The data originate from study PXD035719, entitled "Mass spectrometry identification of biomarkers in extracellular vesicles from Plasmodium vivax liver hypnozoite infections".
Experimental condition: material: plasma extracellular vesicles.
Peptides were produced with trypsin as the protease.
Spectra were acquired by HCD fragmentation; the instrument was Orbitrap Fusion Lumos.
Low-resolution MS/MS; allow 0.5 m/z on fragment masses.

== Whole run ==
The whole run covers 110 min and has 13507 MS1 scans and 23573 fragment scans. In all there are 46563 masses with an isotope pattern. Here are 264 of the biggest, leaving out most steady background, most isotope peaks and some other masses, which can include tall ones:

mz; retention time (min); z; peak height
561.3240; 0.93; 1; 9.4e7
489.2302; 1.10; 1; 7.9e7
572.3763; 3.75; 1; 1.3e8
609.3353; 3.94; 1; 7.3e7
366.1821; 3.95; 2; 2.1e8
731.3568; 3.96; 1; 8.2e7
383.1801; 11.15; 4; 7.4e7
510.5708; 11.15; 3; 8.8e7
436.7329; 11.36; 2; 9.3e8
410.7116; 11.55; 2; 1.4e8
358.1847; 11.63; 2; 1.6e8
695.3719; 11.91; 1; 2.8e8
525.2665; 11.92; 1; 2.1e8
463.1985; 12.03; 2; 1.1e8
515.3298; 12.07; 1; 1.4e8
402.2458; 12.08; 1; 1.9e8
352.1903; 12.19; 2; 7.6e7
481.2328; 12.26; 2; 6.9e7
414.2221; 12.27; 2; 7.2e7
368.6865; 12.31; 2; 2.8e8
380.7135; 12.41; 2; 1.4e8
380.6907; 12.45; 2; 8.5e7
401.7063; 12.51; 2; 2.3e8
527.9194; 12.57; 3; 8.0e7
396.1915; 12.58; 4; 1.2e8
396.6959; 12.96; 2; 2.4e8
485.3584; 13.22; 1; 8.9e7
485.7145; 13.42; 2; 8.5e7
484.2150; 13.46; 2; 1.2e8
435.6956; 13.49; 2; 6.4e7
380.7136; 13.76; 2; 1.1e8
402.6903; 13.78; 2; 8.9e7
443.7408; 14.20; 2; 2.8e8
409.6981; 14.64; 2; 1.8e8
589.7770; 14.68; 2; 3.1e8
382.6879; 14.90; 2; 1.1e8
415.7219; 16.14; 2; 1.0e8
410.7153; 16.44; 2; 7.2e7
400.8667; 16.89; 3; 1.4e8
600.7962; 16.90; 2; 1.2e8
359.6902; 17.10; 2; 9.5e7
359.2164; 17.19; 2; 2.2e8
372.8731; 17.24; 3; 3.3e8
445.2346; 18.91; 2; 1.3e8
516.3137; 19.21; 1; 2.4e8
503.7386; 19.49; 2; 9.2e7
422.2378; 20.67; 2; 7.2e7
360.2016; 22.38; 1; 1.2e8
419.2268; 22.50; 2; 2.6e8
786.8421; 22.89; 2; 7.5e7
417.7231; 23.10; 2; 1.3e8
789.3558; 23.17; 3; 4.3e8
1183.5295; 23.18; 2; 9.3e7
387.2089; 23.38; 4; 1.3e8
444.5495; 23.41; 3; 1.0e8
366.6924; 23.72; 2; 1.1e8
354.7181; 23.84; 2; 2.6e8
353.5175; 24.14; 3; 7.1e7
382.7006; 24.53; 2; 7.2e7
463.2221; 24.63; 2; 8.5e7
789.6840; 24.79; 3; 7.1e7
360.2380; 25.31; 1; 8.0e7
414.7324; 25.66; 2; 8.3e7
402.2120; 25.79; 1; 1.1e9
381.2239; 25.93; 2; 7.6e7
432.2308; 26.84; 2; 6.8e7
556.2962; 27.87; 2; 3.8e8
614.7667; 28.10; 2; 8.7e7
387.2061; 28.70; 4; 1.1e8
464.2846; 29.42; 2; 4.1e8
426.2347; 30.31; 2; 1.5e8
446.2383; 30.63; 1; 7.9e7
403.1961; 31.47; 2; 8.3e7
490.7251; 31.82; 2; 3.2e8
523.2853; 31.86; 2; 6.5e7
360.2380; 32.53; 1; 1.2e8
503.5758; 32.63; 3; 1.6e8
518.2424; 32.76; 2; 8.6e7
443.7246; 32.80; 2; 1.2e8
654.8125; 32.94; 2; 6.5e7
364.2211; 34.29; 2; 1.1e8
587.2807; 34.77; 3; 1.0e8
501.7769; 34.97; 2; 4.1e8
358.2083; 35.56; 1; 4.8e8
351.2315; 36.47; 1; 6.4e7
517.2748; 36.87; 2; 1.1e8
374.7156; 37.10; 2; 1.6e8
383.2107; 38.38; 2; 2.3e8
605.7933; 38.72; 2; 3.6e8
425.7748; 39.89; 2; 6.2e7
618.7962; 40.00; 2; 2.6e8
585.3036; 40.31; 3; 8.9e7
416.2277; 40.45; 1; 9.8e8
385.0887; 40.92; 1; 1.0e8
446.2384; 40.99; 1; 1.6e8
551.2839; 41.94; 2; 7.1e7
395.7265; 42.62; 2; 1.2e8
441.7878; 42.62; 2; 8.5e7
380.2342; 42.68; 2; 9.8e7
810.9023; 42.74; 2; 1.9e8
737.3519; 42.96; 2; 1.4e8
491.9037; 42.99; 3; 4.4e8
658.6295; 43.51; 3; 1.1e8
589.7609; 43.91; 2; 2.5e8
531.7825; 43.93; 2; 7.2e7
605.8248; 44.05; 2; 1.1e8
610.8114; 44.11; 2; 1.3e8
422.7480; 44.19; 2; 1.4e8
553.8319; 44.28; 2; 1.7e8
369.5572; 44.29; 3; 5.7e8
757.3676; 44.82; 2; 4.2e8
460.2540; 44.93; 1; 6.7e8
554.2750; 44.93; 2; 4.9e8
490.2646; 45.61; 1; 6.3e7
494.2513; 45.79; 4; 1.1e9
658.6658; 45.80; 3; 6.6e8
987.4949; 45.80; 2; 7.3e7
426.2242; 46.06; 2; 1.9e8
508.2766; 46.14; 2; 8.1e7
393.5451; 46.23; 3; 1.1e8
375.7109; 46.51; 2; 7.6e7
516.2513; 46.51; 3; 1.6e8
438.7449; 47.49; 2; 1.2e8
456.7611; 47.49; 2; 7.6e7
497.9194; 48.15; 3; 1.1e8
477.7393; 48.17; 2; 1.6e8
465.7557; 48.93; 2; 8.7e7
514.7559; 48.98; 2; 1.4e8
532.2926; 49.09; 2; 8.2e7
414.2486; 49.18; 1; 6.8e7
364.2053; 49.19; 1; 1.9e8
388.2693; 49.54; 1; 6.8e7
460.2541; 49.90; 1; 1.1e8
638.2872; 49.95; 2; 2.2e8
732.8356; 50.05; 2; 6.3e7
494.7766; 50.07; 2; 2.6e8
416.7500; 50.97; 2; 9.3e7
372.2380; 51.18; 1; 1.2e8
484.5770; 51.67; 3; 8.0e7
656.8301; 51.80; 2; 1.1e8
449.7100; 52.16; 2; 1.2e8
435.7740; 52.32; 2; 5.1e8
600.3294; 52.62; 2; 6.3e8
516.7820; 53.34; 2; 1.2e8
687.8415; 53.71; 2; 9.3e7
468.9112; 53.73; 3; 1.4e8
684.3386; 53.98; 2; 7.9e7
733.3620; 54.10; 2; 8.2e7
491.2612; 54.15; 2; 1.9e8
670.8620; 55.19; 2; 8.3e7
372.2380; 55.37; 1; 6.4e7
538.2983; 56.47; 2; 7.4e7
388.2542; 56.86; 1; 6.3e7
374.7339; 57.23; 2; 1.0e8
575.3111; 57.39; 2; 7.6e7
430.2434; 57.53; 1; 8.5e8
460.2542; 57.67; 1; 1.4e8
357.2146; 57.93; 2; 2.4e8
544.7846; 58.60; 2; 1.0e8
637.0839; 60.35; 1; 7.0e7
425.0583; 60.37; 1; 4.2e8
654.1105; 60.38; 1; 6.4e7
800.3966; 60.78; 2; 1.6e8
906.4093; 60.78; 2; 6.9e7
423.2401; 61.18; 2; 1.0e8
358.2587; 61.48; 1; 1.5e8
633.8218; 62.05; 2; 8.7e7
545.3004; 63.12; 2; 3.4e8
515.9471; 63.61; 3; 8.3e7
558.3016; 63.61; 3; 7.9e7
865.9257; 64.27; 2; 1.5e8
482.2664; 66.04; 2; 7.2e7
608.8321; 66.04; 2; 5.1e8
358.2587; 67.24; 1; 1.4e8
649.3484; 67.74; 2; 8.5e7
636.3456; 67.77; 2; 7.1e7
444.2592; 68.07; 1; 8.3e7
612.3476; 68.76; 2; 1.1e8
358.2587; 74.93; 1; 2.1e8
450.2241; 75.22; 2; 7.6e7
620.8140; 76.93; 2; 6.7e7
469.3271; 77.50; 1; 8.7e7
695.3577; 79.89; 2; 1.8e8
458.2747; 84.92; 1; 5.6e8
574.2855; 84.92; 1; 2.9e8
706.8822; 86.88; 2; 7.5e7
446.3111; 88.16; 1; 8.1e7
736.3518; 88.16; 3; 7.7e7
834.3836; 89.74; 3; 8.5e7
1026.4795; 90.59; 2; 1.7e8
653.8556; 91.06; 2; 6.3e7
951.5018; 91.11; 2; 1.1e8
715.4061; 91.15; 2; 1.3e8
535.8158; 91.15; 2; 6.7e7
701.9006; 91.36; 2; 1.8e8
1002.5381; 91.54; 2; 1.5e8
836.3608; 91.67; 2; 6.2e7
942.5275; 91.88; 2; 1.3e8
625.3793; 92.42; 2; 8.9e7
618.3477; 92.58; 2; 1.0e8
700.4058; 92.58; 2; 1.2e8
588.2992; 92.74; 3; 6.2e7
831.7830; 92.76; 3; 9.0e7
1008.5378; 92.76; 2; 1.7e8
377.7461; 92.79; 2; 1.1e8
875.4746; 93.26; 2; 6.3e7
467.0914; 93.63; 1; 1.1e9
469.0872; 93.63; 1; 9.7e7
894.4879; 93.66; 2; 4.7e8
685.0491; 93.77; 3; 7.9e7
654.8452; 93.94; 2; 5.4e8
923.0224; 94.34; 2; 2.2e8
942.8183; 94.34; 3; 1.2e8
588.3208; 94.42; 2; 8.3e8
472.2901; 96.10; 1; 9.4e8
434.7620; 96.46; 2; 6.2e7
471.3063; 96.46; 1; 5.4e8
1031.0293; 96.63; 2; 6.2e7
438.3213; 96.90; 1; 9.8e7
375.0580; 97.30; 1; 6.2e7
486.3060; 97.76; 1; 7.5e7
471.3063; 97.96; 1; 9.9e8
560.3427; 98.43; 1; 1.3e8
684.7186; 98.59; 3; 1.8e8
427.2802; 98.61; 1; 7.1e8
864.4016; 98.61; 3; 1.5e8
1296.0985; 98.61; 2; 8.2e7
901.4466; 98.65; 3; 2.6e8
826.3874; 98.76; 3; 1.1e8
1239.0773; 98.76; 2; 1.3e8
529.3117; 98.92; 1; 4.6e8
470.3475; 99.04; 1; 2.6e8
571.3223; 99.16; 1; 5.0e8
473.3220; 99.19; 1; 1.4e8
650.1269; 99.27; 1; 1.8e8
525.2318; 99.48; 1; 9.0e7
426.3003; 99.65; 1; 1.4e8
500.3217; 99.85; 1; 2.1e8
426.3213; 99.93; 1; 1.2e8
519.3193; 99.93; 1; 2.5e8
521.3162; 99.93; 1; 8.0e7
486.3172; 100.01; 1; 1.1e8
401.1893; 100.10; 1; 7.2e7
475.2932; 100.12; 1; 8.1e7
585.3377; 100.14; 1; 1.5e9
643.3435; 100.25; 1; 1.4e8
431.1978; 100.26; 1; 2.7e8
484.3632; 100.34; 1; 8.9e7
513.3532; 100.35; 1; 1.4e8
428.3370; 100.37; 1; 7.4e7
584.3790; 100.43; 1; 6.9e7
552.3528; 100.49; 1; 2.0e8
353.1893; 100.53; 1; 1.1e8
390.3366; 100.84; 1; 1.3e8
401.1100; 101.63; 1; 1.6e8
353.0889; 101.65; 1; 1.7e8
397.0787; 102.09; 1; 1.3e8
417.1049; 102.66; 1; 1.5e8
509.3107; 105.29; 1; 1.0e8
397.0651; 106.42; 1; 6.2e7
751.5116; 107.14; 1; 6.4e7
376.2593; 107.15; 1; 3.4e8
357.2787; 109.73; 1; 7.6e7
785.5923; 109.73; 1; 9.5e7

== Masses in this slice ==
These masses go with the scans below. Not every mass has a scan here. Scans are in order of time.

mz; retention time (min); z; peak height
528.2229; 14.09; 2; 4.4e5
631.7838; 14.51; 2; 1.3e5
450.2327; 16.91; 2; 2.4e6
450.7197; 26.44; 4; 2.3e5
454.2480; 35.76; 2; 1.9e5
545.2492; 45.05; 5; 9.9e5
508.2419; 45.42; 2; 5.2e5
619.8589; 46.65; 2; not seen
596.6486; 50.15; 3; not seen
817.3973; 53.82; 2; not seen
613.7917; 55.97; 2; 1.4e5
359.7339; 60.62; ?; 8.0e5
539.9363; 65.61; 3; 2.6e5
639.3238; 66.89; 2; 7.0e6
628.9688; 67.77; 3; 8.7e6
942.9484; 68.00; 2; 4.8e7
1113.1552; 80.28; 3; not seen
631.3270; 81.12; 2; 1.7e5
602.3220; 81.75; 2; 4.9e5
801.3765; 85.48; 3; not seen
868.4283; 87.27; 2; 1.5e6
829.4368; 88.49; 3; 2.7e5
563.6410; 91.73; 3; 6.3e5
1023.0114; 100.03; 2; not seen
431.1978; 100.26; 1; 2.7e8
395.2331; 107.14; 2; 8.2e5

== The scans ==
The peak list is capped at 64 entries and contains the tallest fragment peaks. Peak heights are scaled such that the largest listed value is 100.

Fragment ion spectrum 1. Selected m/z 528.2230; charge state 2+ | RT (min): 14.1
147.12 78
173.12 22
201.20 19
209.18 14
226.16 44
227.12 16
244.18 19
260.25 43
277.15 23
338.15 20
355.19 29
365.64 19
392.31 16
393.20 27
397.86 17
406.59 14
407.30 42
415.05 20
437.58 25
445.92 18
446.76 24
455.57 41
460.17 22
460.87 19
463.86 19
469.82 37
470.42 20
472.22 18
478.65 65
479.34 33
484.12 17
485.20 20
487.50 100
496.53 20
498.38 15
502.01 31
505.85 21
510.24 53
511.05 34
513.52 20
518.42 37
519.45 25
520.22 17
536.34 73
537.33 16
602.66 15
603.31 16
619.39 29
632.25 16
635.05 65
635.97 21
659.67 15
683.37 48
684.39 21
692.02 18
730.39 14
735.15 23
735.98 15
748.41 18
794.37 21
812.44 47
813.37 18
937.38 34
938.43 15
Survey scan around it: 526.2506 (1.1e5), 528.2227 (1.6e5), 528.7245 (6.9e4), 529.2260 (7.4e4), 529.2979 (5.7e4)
Ion assignments: 147.12 y1 | 226.16 b2-18 | 244.18 b2 | 260.25 y2 | 355.19 b3-18 | 407.30 y3 | 463.86 y7^2 | 536.34 y4 | 537.33 y4 isotope | 632.25 b5-17 | 683.37 y5 | 684.39 y5 isotope | 794.37 y6-18 | 812.44 y6 | 813.37 y6 isotope
Best candidate: ENEM(+15.99)EM(+15.99)IK (confidence 0.99)

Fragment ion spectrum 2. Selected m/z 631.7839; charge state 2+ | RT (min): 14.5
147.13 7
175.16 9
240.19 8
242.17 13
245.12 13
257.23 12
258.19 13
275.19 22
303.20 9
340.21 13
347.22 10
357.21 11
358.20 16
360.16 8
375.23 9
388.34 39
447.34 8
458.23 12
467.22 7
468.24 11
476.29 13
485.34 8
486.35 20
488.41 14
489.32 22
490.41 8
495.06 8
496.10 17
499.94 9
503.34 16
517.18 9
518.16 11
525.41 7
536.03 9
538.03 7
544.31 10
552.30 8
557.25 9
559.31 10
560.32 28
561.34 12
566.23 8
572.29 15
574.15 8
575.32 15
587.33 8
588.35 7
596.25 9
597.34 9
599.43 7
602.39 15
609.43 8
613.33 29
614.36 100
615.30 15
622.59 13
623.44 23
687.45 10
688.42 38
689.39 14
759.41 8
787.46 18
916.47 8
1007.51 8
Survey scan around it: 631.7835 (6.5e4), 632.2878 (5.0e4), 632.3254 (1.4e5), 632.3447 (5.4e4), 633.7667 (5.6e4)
Ion assignments: 175.16 y1 | 303.20 y2 | 347.22 b4 | 458.23 b5-18 | 476.29 b5 | 489.32 y4 | 490.41 y4 isotope | 557.25 b6-18 | 560.32 y5 | 561.34 y5 isotope | 575.32 b6 | 688.42 y6 | 689.39 y6 isotope | 787.46 y7 | 916.47 y8
Best candidate: SGSDEVQAGQ(+0.98)QR (confidence 0.65); or SGSDEVQ(+0.98)AGQQR (confidence 0.20); or SGSDEVQAGQQ(+0.98)R (confidence 0.10)

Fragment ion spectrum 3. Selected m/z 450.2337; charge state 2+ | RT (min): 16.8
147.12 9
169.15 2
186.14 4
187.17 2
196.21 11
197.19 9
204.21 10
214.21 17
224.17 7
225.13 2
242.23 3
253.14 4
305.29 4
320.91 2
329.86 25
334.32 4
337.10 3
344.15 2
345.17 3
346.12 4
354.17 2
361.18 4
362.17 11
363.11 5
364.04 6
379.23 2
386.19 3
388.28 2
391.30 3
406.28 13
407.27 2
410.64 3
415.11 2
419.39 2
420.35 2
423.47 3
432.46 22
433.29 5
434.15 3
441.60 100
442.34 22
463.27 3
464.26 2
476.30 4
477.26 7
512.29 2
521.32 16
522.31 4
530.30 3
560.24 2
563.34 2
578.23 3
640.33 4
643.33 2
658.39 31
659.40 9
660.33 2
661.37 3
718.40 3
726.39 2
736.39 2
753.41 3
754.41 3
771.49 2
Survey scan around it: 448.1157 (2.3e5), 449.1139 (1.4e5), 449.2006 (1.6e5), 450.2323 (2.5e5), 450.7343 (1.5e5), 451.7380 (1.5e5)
Ion assignments: 147.12 y1 | 186.14 y2-18 | 204.21 y2 | 214.21 a2 | 224.17 b2-18 | 242.23 b2 | 305.29 y3 | 329.86 y6^2 | 361.18 b3-18 | 362.17 b3-17 | 379.23 b3 | 388.28 y4-18 | 406.28 y4 | 407.27 y4 isotope | 441.60 parent-18^2 | 476.30 b4-18 | 477.26 b4-17 | 521.32 y5 | 522.31 y5 isotope | 578.23 b5-17 | 640.33 y6-18 | 658.39 y6 | 659.40 y6 isotope | 736.39 b7-17 | 754.41 y7-17 | 771.49 y7
Best candidate: QIHDTTGK (confidence 0.99)

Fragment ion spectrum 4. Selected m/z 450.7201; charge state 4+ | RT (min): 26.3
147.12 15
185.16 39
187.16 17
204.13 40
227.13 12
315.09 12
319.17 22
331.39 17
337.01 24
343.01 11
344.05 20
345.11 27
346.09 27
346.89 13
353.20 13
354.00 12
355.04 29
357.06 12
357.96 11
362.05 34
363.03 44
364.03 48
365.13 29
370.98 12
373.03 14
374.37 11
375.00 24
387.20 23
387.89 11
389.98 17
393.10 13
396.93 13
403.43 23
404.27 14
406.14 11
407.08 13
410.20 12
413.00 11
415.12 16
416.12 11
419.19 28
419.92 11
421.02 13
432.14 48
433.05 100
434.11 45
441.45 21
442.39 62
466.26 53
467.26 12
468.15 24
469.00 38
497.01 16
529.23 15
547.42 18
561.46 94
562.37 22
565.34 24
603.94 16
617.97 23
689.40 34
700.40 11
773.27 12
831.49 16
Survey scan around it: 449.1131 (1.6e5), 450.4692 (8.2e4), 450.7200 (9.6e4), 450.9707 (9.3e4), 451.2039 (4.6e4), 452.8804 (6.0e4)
Ion assignments: 147.12 y1 | 187.16 y2-17 | 204.13 y2 | 319.17 y3 | 433.05 y8^2 | 466.26 y4 | 467.26 y4 isotope | 468.15 b7^2 | 497.01 b8^2 | 561.46 b9^2 | 565.34 y5 | 617.97 b10^2 | 831.49 y14^2
Best candidate: HVRM(+15.99)EHEGEIVFDGK at M+1 (confidence 0.99)

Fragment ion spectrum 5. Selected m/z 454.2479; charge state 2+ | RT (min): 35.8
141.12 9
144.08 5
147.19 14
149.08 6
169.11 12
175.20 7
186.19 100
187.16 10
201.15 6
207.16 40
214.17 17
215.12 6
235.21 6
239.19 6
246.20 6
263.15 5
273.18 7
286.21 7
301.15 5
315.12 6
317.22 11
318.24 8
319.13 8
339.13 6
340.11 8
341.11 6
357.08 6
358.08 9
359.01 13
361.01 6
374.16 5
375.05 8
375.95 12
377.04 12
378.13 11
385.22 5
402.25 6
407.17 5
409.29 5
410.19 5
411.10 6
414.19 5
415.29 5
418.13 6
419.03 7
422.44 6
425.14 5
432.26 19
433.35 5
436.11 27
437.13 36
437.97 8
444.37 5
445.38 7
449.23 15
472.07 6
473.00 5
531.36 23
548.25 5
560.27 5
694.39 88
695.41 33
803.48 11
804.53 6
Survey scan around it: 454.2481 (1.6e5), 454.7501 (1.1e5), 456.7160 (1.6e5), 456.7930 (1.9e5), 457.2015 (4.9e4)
Ion assignments: 147.19 y1 | 186.19 a2 | 214.17 b2 | 246.20 y2 | 317.22 y3 | 414.19 y4-18 | 432.26 y4 | 433.35 y4 isotope | 531.36 y5 | 694.39 y6 | 695.41 y6 isotope
Best candidate: NVYVDAVK (confidence 0.99)

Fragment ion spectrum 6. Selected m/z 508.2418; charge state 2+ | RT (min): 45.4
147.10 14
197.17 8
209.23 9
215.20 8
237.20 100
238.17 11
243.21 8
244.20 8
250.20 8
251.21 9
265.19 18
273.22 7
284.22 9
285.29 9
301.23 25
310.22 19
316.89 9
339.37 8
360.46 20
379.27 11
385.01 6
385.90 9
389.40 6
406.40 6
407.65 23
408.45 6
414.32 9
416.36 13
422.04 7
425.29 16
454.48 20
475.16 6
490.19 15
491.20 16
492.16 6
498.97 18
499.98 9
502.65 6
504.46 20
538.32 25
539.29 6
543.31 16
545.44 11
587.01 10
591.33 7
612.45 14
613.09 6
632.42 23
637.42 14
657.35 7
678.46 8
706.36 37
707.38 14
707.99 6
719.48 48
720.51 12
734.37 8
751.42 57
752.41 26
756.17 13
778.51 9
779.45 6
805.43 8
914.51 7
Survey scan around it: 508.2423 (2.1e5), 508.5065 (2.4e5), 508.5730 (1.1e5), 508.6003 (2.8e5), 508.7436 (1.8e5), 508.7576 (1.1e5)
Ion assignments: 147.10 y1 | 237.20 a2 | 265.19 b2 | 310.22 y2 | 379.27 b3 | 425.29 y3 | 538.32 y4 | 539.29 y4 isotope | 591.33 b5 | 637.42 y5 | 706.36 b6 | 707.38 b6 isotope | 734.37 y6-17 | 751.42 y6 | 752.41 y6 isotope | 914.51 y7
Best candidate: TYNVLDM(+31.99)K (confidence 0.90)

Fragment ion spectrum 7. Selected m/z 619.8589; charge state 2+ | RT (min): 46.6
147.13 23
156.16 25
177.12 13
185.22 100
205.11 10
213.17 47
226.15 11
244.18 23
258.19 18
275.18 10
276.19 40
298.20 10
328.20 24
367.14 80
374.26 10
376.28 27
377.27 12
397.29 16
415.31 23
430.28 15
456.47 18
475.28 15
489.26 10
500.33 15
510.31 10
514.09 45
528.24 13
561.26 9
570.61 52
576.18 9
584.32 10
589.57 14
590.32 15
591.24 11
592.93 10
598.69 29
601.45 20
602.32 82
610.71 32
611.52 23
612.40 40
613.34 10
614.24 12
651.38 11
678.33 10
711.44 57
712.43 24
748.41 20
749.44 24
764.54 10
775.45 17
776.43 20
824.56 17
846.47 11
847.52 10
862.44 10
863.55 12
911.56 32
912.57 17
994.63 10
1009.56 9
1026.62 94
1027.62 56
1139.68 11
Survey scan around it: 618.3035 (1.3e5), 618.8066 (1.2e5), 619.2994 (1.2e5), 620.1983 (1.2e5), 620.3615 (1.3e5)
Ion assignments: 147.13 y1 | 185.22 a2 | 213.17 b2 | 258.19 y2-17 | 275.18 y2 | 328.20 b3 | 376.28 y3 | 397.29 b4-18 | 415.31 b4 | 456.47 y8^2 | 475.28 y4 | 500.33 a5 | 510.31 b5-18 | 514.09 y9^2 | 528.24 b5 | 570.61 y10^2 | 610.71 parent-18^2 | 612.40 y5 | 613.34 y5 isotope | 711.44 y6 | 712.43 y6 isotope | 764.54 b7 | 824.56 y7 | 863.55 b8 | 911.56 y8 | 912.57 y8 isotope | 1009.56 y9-17 | 1026.62 y9 | 1027.62 y9 isotope | 1139.68 y10
Best candidate: VLDSIVHVTQK (confidence 0.99)

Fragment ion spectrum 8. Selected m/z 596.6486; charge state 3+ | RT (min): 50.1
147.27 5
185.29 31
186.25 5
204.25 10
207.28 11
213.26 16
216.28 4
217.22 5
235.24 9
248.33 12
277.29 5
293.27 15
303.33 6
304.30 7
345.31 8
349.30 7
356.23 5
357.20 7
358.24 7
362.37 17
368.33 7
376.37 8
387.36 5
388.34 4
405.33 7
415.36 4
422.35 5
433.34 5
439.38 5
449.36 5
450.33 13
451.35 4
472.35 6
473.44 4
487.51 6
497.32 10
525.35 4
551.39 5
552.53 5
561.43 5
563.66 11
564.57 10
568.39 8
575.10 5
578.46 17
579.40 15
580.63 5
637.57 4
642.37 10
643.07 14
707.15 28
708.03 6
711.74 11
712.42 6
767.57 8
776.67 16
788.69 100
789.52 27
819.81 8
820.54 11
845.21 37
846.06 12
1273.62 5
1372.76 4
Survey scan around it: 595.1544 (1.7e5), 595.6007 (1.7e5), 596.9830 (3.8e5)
Ion assignments: 147.27 y1 | 185.29 a2 | 204.25 y2 | 213.26 b2 | 303.33 y3 | 376.37 b3 | 487.51 y5 | 642.37 y13^2 or b12-18^2 | 707.15 y14^2 | 788.69 y15^2 | 845.21 y16^2 | 1372.76 b13
Best candidate: VLM(+31.99)EGVRPSNADALVGK (confidence 0.90)

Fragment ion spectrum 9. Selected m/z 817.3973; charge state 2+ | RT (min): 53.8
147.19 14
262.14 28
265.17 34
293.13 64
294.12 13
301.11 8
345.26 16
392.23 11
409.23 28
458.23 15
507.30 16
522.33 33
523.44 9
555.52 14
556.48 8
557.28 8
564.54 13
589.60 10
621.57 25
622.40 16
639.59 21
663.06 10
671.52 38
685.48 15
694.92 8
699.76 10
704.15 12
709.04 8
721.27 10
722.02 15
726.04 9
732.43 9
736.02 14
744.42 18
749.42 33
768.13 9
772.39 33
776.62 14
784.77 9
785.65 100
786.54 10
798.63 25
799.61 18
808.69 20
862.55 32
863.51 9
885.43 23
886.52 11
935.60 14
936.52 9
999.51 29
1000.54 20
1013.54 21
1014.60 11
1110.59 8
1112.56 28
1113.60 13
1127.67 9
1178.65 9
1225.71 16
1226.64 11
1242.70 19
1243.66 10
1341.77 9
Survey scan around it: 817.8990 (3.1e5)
Ion assignments: 147.19 y1 | 262.14 y2 | 265.17 a2 | 293.13 b2 | 392.23 b3 | 409.23 y3 | 507.30 b4 | 522.33 y4 | 523.44 y4 isotope | 564.54 y9^2 | 671.52 y11^2 | 732.43 y6-17 | 744.42 a6 or b12^2 | 749.42 y6 | 772.39 b6 | 808.69 parent-18^2 | 862.55 y7 | 863.51 y7 isotope | 885.43 b7 | 886.52 b7 isotope | 999.51 y8 | 1000.54 y8 isotope | 1013.54 b8 | 1014.60 b8 isotope | 1110.59 y9-17 | 1112.56 b9 | 1113.60 b9 isotope | 1127.67 y9 | 1225.71 b10 | 1226.64 b10 isotope | 1242.70 y10 | 1243.66 y10 isotope | 1341.77 y11
Best candidate: YEVDQHIQVLM(+15.99)DK (confidence 0.99)

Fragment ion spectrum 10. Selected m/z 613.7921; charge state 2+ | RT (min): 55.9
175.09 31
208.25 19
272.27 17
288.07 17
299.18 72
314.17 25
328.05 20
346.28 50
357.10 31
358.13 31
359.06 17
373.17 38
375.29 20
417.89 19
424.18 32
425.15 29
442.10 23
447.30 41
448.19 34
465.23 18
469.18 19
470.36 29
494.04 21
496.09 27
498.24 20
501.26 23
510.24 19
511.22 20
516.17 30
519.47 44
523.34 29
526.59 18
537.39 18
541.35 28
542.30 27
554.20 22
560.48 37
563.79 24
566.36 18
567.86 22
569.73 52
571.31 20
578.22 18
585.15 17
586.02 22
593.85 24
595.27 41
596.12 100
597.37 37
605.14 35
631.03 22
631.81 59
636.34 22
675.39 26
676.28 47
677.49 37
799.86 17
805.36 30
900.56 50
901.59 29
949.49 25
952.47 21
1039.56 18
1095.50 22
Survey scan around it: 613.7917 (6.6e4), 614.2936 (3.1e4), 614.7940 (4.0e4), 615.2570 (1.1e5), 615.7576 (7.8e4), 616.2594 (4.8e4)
Ion assignments: 299.18 a2 | 424.18 y3 | 523.34 y4 | 605.14 parent-18^2 | 636.34 y5 | 900.56 y7 | 901.59 y7 isotope
Best candidate: YYTYLVM(+31.99)NK (confidence 0.40)

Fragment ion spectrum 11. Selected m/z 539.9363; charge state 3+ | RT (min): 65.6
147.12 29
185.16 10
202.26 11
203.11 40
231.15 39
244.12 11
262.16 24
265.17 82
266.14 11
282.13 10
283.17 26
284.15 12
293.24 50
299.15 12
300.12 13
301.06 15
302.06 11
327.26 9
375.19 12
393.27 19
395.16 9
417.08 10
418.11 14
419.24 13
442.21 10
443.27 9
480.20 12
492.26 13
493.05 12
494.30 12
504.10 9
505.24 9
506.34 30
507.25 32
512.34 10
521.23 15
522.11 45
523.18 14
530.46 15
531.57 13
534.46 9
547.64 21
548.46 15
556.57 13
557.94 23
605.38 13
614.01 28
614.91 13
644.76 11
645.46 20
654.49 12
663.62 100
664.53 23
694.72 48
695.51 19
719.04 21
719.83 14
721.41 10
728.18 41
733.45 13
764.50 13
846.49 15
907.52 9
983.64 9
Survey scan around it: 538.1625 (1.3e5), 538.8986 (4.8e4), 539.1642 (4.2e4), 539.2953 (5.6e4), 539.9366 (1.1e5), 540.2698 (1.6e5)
Relative to scan 9, this peptide measures about 15.99 Da lighter. The peaks in common include that scan's b2, y1 and y2. Shifted by that mass: that scan's y3 to 393.27, y4 to 506.34, y6 to 733.45, y7 to 846.49, y8 to 983.64.
Ion assignments: 147.12 y1 | 244.12 y2-18 | 262.16 y2 | 265.17 a2 | 293.24 b2 | 393.27 y3 | 492.26 y8^2 | 506.34 y4 | 507.25 b4 or b8^2 | 556.57 y9^2 | 605.38 y5 | 614.01 y10^2 | 663.62 y11^2 | 728.18 y12^2 | 733.45 y6 | 846.49 y7 | 983.64 y8
Best candidate: YEVDQHIQVLMDK (confidence 0.99)

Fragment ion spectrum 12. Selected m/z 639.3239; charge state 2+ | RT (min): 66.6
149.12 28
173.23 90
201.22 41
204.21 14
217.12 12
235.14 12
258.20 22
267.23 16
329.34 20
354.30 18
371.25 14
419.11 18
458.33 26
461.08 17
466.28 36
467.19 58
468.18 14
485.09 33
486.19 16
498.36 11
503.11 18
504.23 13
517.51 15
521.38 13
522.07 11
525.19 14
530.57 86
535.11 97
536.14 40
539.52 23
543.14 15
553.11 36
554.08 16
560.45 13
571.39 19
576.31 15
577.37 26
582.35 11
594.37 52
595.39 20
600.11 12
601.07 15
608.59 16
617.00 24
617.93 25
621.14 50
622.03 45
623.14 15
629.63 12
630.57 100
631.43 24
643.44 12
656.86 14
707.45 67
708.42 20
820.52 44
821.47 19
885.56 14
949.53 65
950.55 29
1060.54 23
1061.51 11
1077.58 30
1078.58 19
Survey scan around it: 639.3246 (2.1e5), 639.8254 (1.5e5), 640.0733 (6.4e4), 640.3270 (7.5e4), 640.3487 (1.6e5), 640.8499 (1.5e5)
Ion assignments: 173.23 a2 | 201.22 b2 | 204.21 y2 | 329.34 b3 | 354.30 y6^2 | 458.33 b4 | 466.28 y4 | 539.52 y9^2 | 571.39 b5 | 576.31 y5-18 | 594.37 y5 | 595.39 y5 isotope | 630.57 parent-18^2 | 707.45 y6 | 708.42 y6 isotope | 820.52 y7 | 821.47 y7 isotope | 949.53 y8 | 950.55 y8 isotope | 1060.54 y9-17 | 1061.51 y9-17 isotope | 1077.58 y9 | 1078.58 y9 isotope
Best candidate: SLQELLQM(+15.99)DGK (confidence 0.99)

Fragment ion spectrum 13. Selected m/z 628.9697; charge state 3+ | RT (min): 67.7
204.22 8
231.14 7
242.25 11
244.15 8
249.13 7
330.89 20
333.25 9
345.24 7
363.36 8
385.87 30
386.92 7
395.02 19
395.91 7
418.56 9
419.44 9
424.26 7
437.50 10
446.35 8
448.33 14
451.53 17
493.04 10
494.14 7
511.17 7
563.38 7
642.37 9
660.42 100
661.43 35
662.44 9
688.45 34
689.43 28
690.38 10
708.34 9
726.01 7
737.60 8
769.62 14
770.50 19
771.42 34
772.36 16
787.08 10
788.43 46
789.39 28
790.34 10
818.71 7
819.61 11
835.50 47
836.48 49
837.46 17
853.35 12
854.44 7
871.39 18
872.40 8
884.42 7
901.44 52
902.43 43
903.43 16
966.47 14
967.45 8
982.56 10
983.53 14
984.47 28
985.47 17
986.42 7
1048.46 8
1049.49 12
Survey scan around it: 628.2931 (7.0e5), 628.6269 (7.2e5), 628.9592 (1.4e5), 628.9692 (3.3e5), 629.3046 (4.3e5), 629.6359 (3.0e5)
Ion assignments: 242.25 y2-18 | 244.15 b3 | 330.89 y6^2 | 345.24 b4 | 448.33 y4 | 451.53 y8^2 | 493.04 b9^2 | 563.38 y5 | 642.37 y6-18 | 660.42 y6 | 661.43 y6 isotope | 708.34 b7 | 788.43 y7 | 789.39 y7 isotope | 853.35 b8-18 | 854.44 b8-18 isotope | 871.39 b8 | 872.40 b8 isotope | 884.42 y8-17 | 901.44 y8 | 966.47 b9-18 | 967.45 b9-18 isotope | 984.47 b9 | 985.47 b9 isotope
Best candidate: GGETSEM(+15.99)YLIQPDTSIK (confidence 0.99)

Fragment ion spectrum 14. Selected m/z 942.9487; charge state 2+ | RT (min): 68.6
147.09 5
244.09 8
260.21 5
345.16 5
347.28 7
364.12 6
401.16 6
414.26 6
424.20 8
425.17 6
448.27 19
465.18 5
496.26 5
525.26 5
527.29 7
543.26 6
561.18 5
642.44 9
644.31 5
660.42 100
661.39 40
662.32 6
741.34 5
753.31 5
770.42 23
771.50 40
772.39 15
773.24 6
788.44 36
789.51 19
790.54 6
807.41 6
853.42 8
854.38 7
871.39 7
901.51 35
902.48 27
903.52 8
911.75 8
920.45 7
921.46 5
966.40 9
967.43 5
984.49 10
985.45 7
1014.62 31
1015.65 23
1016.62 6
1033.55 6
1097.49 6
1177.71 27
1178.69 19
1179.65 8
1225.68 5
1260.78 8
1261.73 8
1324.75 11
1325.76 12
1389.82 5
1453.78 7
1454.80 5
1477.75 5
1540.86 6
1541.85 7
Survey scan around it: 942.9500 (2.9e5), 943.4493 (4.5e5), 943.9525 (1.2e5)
Same neutral mass as scan 13, in a different charge state. Shared peaks include scan 13's b3, b4, b8, b9, y4, y6, y7 and y8.
Ion assignments: 147.09 y1 | 244.09 b3 | 260.21 y2 | 345.16 b4 | 347.28 y3 | 414.26 b5-18 | 448.27 y4 | 543.26 b6-18 | 561.18 b6 | 642.44 y6-18 | 660.42 y6 | 661.39 y6 isotope | 770.42 y7-18 | 788.44 y7 | 789.51 y7 isotope | 853.42 b8-18 | 871.39 b8 | 901.51 y8 | 966.40 b9-18 | 984.49 b9 | 985.45 b9 isotope | 1014.62 y9 | 1015.65 y9 isotope | 1097.49 b10 | 1177.71 y10 | 1178.69 y10 isotope | 1225.68 b11 | 1324.75 y11 | 1325.76 y11 isotope | 1453.78 y12 | 1454.80 y12 isotope | 1540.86 y13 | 1541.85 y13 isotope
Best candidate: GGETSEM(+15.99)YLIQPDTSIK (confidence 0.99)

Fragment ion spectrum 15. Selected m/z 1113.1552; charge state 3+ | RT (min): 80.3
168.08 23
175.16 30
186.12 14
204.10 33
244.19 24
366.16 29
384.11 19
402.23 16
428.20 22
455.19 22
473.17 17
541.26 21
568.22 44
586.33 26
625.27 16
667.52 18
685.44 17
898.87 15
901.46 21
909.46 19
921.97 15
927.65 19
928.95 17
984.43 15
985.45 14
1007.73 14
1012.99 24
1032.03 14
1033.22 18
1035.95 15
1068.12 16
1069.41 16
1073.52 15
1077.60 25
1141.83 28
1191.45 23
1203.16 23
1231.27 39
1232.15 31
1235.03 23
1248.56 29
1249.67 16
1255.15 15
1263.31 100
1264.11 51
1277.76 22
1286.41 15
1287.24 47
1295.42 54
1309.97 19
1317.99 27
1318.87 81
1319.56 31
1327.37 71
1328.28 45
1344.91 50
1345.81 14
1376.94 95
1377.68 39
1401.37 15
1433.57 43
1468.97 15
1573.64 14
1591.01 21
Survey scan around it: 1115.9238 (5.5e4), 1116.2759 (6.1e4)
Ion assignments: 175.16 y1 | 384.11 b5-18 | 402.23 b5 | 455.19 b6-18 | 473.17 b6 | 568.22 b7-18 | 586.33 b7 | 625.27 y5 | 667.52 b8-18 | 685.44 b8 | 1068.12 y18-18^2 | 1141.83 y19^2 | 1191.45 y20^2 | 1248.56 y10 | 1249.67 y10 isotope | 1263.31 y22^2 | 1327.37 y23^2 | 1376.94 y24^2 | 1433.57 y25^2 | 1468.97 y26^2 | 1573.64 y13
Best candidate: GTAGDALVQGSVEEGTEYTSHSNM(+15.99)QFSTFDR (confidence 0.90)

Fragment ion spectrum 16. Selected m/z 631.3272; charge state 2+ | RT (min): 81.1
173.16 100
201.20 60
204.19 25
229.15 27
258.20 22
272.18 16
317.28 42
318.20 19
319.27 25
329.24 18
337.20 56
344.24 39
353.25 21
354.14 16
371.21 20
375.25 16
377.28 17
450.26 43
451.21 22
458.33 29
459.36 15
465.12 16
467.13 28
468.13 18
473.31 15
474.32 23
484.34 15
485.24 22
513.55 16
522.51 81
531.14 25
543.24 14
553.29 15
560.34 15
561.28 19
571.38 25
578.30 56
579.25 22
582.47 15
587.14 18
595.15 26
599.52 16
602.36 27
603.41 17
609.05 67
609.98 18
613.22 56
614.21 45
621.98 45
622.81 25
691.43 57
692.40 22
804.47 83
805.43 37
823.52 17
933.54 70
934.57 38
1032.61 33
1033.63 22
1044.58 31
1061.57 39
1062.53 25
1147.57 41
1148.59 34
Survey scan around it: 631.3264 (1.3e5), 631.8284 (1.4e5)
Relative to scan 12, this peptide measures about 15.99 Da lighter. Shared peaks include that scan's b2, b3, b4, b5 and y2. Shifted by that mass: that scan's y4 to 450.26, y5 to 578.30, y6 to 691.43, y7 to 804.47, y8 to 933.54.
Ion assignments: 173.16 a2 | 201.20 b2 | 204.19 y2 | 319.27 y3 | 329.24 b3 | 450.26 y4 | 458.33 b4 | 553.29 b5-18 | 560.34 y5-18 | 561.28 y5-17 | 571.38 b5 | 578.30 y5 | 579.25 y5 isotope | 691.43 y6 | 692.40 y6 isotope | 804.47 y7 | 805.43 y7 isotope | 933.54 y8 | 934.57 y8 isotope | 1061.57 y9 | 1062.53 y9 isotope
Best candidate: SLQELLQMDGK (confidence 0.99)

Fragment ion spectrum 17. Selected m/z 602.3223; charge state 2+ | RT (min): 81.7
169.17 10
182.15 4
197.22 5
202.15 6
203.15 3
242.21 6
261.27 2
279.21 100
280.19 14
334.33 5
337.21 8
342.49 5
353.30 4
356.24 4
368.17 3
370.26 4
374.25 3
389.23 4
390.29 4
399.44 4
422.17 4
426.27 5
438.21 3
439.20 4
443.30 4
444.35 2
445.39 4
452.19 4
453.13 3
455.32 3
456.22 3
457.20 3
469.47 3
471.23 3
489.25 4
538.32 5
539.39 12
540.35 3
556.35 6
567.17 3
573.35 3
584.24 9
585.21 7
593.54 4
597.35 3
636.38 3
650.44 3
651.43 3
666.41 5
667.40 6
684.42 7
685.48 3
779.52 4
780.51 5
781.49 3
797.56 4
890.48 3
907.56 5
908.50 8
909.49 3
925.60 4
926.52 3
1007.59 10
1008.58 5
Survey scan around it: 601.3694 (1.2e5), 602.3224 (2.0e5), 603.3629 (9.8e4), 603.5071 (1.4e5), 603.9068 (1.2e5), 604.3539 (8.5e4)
Ion assignments: 169.17 a2 | 197.22 b2 | 261.27 y2 | 356.24 y3-18 | 374.25 y3 | 452.19 b5-17 | 471.23 y4-18 | 489.25 y4 | 636.38 y5 | 925.60 b9-18 | 1007.59 y9 | 1008.58 y9 isotope
Best candidate: PVGNTVFDLNK (confidence 0.90)

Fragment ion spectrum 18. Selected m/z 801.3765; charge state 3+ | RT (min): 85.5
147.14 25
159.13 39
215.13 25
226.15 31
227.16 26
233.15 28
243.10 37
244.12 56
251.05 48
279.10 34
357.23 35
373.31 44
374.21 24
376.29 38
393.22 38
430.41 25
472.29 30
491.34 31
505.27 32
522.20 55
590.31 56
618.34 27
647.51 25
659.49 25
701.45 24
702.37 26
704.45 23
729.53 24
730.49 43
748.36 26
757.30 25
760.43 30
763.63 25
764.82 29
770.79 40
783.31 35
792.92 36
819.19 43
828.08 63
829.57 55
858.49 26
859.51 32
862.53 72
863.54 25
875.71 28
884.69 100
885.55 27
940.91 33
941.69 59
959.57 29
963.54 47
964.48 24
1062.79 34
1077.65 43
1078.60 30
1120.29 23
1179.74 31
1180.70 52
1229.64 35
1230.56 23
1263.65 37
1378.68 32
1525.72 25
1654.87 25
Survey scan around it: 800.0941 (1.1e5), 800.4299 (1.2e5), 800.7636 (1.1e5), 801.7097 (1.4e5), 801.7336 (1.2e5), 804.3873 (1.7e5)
Ion assignments: 147.14 y1 | 159.13 immonium W | 251.05 a2 | 279.10 b2 | 376.29 y3 | 393.22 b3 | 491.34 y4 | 522.20 b4 | 590.31 y5 | 618.34 b5-17 | 704.45 y6 | 748.36 b6 | 763.63 y13^2 | 770.79 b12^2 | 828.08 y14^2 | 862.53 y8 | 863.54 y8 isotope | 884.69 y15^2 | 940.91 y16^2 | 963.54 y9 | 964.48 y9 isotope | 1062.79 y18^2 | 1077.65 y10 | 1078.60 y10 isotope | 1120.29 y19^2 | 1263.65 y11 | 1378.68 y12 | 1525.72 y13 | 1654.87 y14
Best candidate: YDNEIIEFDWNTGTNVDTKK (confidence 0.99)

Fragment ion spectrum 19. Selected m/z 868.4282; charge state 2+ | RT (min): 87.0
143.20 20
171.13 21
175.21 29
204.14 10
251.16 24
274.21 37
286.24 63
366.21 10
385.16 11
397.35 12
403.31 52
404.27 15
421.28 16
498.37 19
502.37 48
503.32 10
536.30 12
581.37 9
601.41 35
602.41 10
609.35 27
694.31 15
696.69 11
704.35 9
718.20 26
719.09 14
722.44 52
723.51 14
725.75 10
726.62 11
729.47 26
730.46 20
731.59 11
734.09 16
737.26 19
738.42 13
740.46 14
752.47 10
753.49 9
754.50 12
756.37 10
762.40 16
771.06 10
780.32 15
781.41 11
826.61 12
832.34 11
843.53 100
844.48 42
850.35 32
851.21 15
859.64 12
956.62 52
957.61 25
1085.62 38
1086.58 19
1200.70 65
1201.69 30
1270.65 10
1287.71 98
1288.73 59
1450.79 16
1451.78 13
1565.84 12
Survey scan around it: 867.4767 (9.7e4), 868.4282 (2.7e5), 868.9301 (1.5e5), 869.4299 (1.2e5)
Ion assignments: 143.20 a2 | 171.13 b2 | 175.21 y1 | 274.21 y2 | 286.24 b3 | 403.31 y3 | 404.27 y3 isotope | 421.28 a4 | 502.37 y4 | 503.32 y4 isotope | 536.30 b5 | 601.41 y5 | 602.41 y5 isotope | 729.47 y6 | 762.40 b7-18 | 780.32 b7 | 843.53 y7 | 844.48 y7 isotope | 859.64 parent-18^2 | 956.62 y8 | 957.61 y8 isotope | 1085.62 y9 | 1086.58 y9 isotope | 1200.70 y10 | 1201.69 y10 isotope | 1270.65 y11-17 | 1287.71 y11 | 1288.73 y11 isotope | 1450.79 y12 | 1451.78 y12 isotope | 1565.84 y13
Best candidate: GLDYSDEINQVVEVR (confidence 0.99)

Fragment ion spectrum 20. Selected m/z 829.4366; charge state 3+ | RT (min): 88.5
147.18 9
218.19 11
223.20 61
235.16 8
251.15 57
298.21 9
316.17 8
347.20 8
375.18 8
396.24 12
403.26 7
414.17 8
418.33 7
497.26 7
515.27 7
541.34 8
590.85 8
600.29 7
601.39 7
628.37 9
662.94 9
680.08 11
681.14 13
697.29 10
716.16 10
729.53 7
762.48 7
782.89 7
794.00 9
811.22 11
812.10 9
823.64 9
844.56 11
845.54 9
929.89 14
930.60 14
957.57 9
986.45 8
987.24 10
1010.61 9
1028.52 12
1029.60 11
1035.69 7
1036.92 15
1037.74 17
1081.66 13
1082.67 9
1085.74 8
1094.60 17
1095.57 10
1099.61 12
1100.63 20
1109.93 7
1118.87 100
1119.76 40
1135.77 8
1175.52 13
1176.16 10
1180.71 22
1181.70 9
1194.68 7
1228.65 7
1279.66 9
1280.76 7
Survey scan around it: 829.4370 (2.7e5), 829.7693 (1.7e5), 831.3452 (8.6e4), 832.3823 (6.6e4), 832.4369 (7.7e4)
Ion assignments: 147.18 y1 | 218.19 y2 | 223.20 a2 | 251.15 b2 | 396.24 b3-18 | 414.17 b3 | 418.33 y4 | 541.34 y10^2 | 590.85 y11^2 | 628.37 b5 | 823.64 parent-18^3 | 929.89 y17^2 | 986.45 y18^2 | 1010.61 y9 | 1036.92 y19^2 | 1081.66 y10 | 1082.67 y10 isotope | 1085.74 b19^2 | 1094.60 b9 | 1095.57 b9 isotope | 1118.87 y20^2 | 1175.52 y21^2 | 1180.71 y11 | 1181.70 y11 isotope | 1279.66 y12 | 1280.76 y12 isotope
Best candidate: HIYTISYTDLVVASYRADTVAK (confidence 0.99)

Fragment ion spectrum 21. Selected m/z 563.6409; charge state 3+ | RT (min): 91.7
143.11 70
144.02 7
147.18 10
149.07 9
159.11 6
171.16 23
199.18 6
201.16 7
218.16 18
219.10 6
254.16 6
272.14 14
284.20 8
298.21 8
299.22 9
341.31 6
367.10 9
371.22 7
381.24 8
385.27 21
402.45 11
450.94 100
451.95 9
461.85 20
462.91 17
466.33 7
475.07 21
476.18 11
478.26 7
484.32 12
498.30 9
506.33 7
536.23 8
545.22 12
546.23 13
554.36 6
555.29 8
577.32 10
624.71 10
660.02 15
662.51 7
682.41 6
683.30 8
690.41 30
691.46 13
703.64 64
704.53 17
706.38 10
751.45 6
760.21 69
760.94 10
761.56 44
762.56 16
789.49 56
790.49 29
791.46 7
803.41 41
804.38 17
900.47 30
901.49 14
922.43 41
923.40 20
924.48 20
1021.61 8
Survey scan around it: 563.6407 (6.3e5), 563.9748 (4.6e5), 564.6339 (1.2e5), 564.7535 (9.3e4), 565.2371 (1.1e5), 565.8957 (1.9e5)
Ion assignments: no assignments
Best candidate: unidentified

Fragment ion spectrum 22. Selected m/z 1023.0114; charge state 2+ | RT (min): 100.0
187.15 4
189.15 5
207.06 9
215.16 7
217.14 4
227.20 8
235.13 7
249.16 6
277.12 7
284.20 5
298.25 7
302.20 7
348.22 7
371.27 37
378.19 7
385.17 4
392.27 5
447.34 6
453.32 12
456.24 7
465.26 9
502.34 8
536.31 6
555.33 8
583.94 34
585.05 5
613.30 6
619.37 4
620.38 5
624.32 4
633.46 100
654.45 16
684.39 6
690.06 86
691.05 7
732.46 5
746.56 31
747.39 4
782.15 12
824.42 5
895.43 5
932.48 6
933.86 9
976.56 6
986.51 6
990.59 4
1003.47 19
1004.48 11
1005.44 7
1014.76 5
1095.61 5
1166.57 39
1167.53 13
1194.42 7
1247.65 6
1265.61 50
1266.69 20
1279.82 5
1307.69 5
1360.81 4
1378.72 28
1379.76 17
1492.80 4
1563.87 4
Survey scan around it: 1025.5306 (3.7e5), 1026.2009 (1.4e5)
Ion assignments: 189.15 y2-18 | 207.06 y2 | 302.20 y3-18 | 456.24 b5 | 465.26 y4-18 | 536.31 y5-18 | 555.33 b6 | 684.39 b7 | 932.48 b9 | 1003.47 b10 | 1004.48 b10 isotope | 1095.61 y10-18 | 1166.57 b11 | 1167.53 b11 isotope | 1247.65 b12-18 | 1265.61 b12 | 1266.69 b12 isotope | 1360.81 b13-18 | 1378.72 b13 | 1379.76 b13 isotope
Best candidate: APSAEVEM(+15.99)TAYVLLAYLTS (confidence 0.98)

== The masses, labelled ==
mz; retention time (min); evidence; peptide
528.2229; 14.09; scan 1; ENEM(+15.99)EM(+15.99)IK
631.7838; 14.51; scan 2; SGSDEVQAGQ(+0.98)QR (site uncertain)
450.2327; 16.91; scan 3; QIHDTTGK
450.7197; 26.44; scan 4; HVRM(+15.99)EHEGEIVFDGK at M+1
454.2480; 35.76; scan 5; NVYVDAVK
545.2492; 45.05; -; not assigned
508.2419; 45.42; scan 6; TYNVLDM(+31.99)K
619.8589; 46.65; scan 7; VLDSIVHVTQK
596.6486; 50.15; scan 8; VLM(+31.99)EGVRPSNADALVGK
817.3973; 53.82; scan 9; YEVDQHIQVLM(+15.99)DK
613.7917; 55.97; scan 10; YYTYLVM(+31.99)NK (only a guess)
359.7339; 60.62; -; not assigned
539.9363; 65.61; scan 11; YEVDQHIQVLMDK
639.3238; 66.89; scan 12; SLQELLQM(+15.99)DGK
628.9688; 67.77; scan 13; GGETSEM(+15.99)YLIQPDTSIK
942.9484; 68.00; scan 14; GGETSEM(+15.99)YLIQPDTSIK
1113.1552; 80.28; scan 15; GTAGDALVQGSVEEGTEYTSHSNM(+15.99)QFSTFDR
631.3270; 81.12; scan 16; SLQELLQMDGK
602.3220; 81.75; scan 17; PVGNTVFDLNK
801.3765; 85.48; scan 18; YDNEIIEFDWNTGTNVDTKK
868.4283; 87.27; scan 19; GLDYSDEINQVVEVR
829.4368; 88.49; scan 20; HIYTISYTDLVVASYRADTVAK
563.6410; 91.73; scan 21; not assigned
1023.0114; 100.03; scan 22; APSAEVEM(+15.99)TAYVLLAYLTS
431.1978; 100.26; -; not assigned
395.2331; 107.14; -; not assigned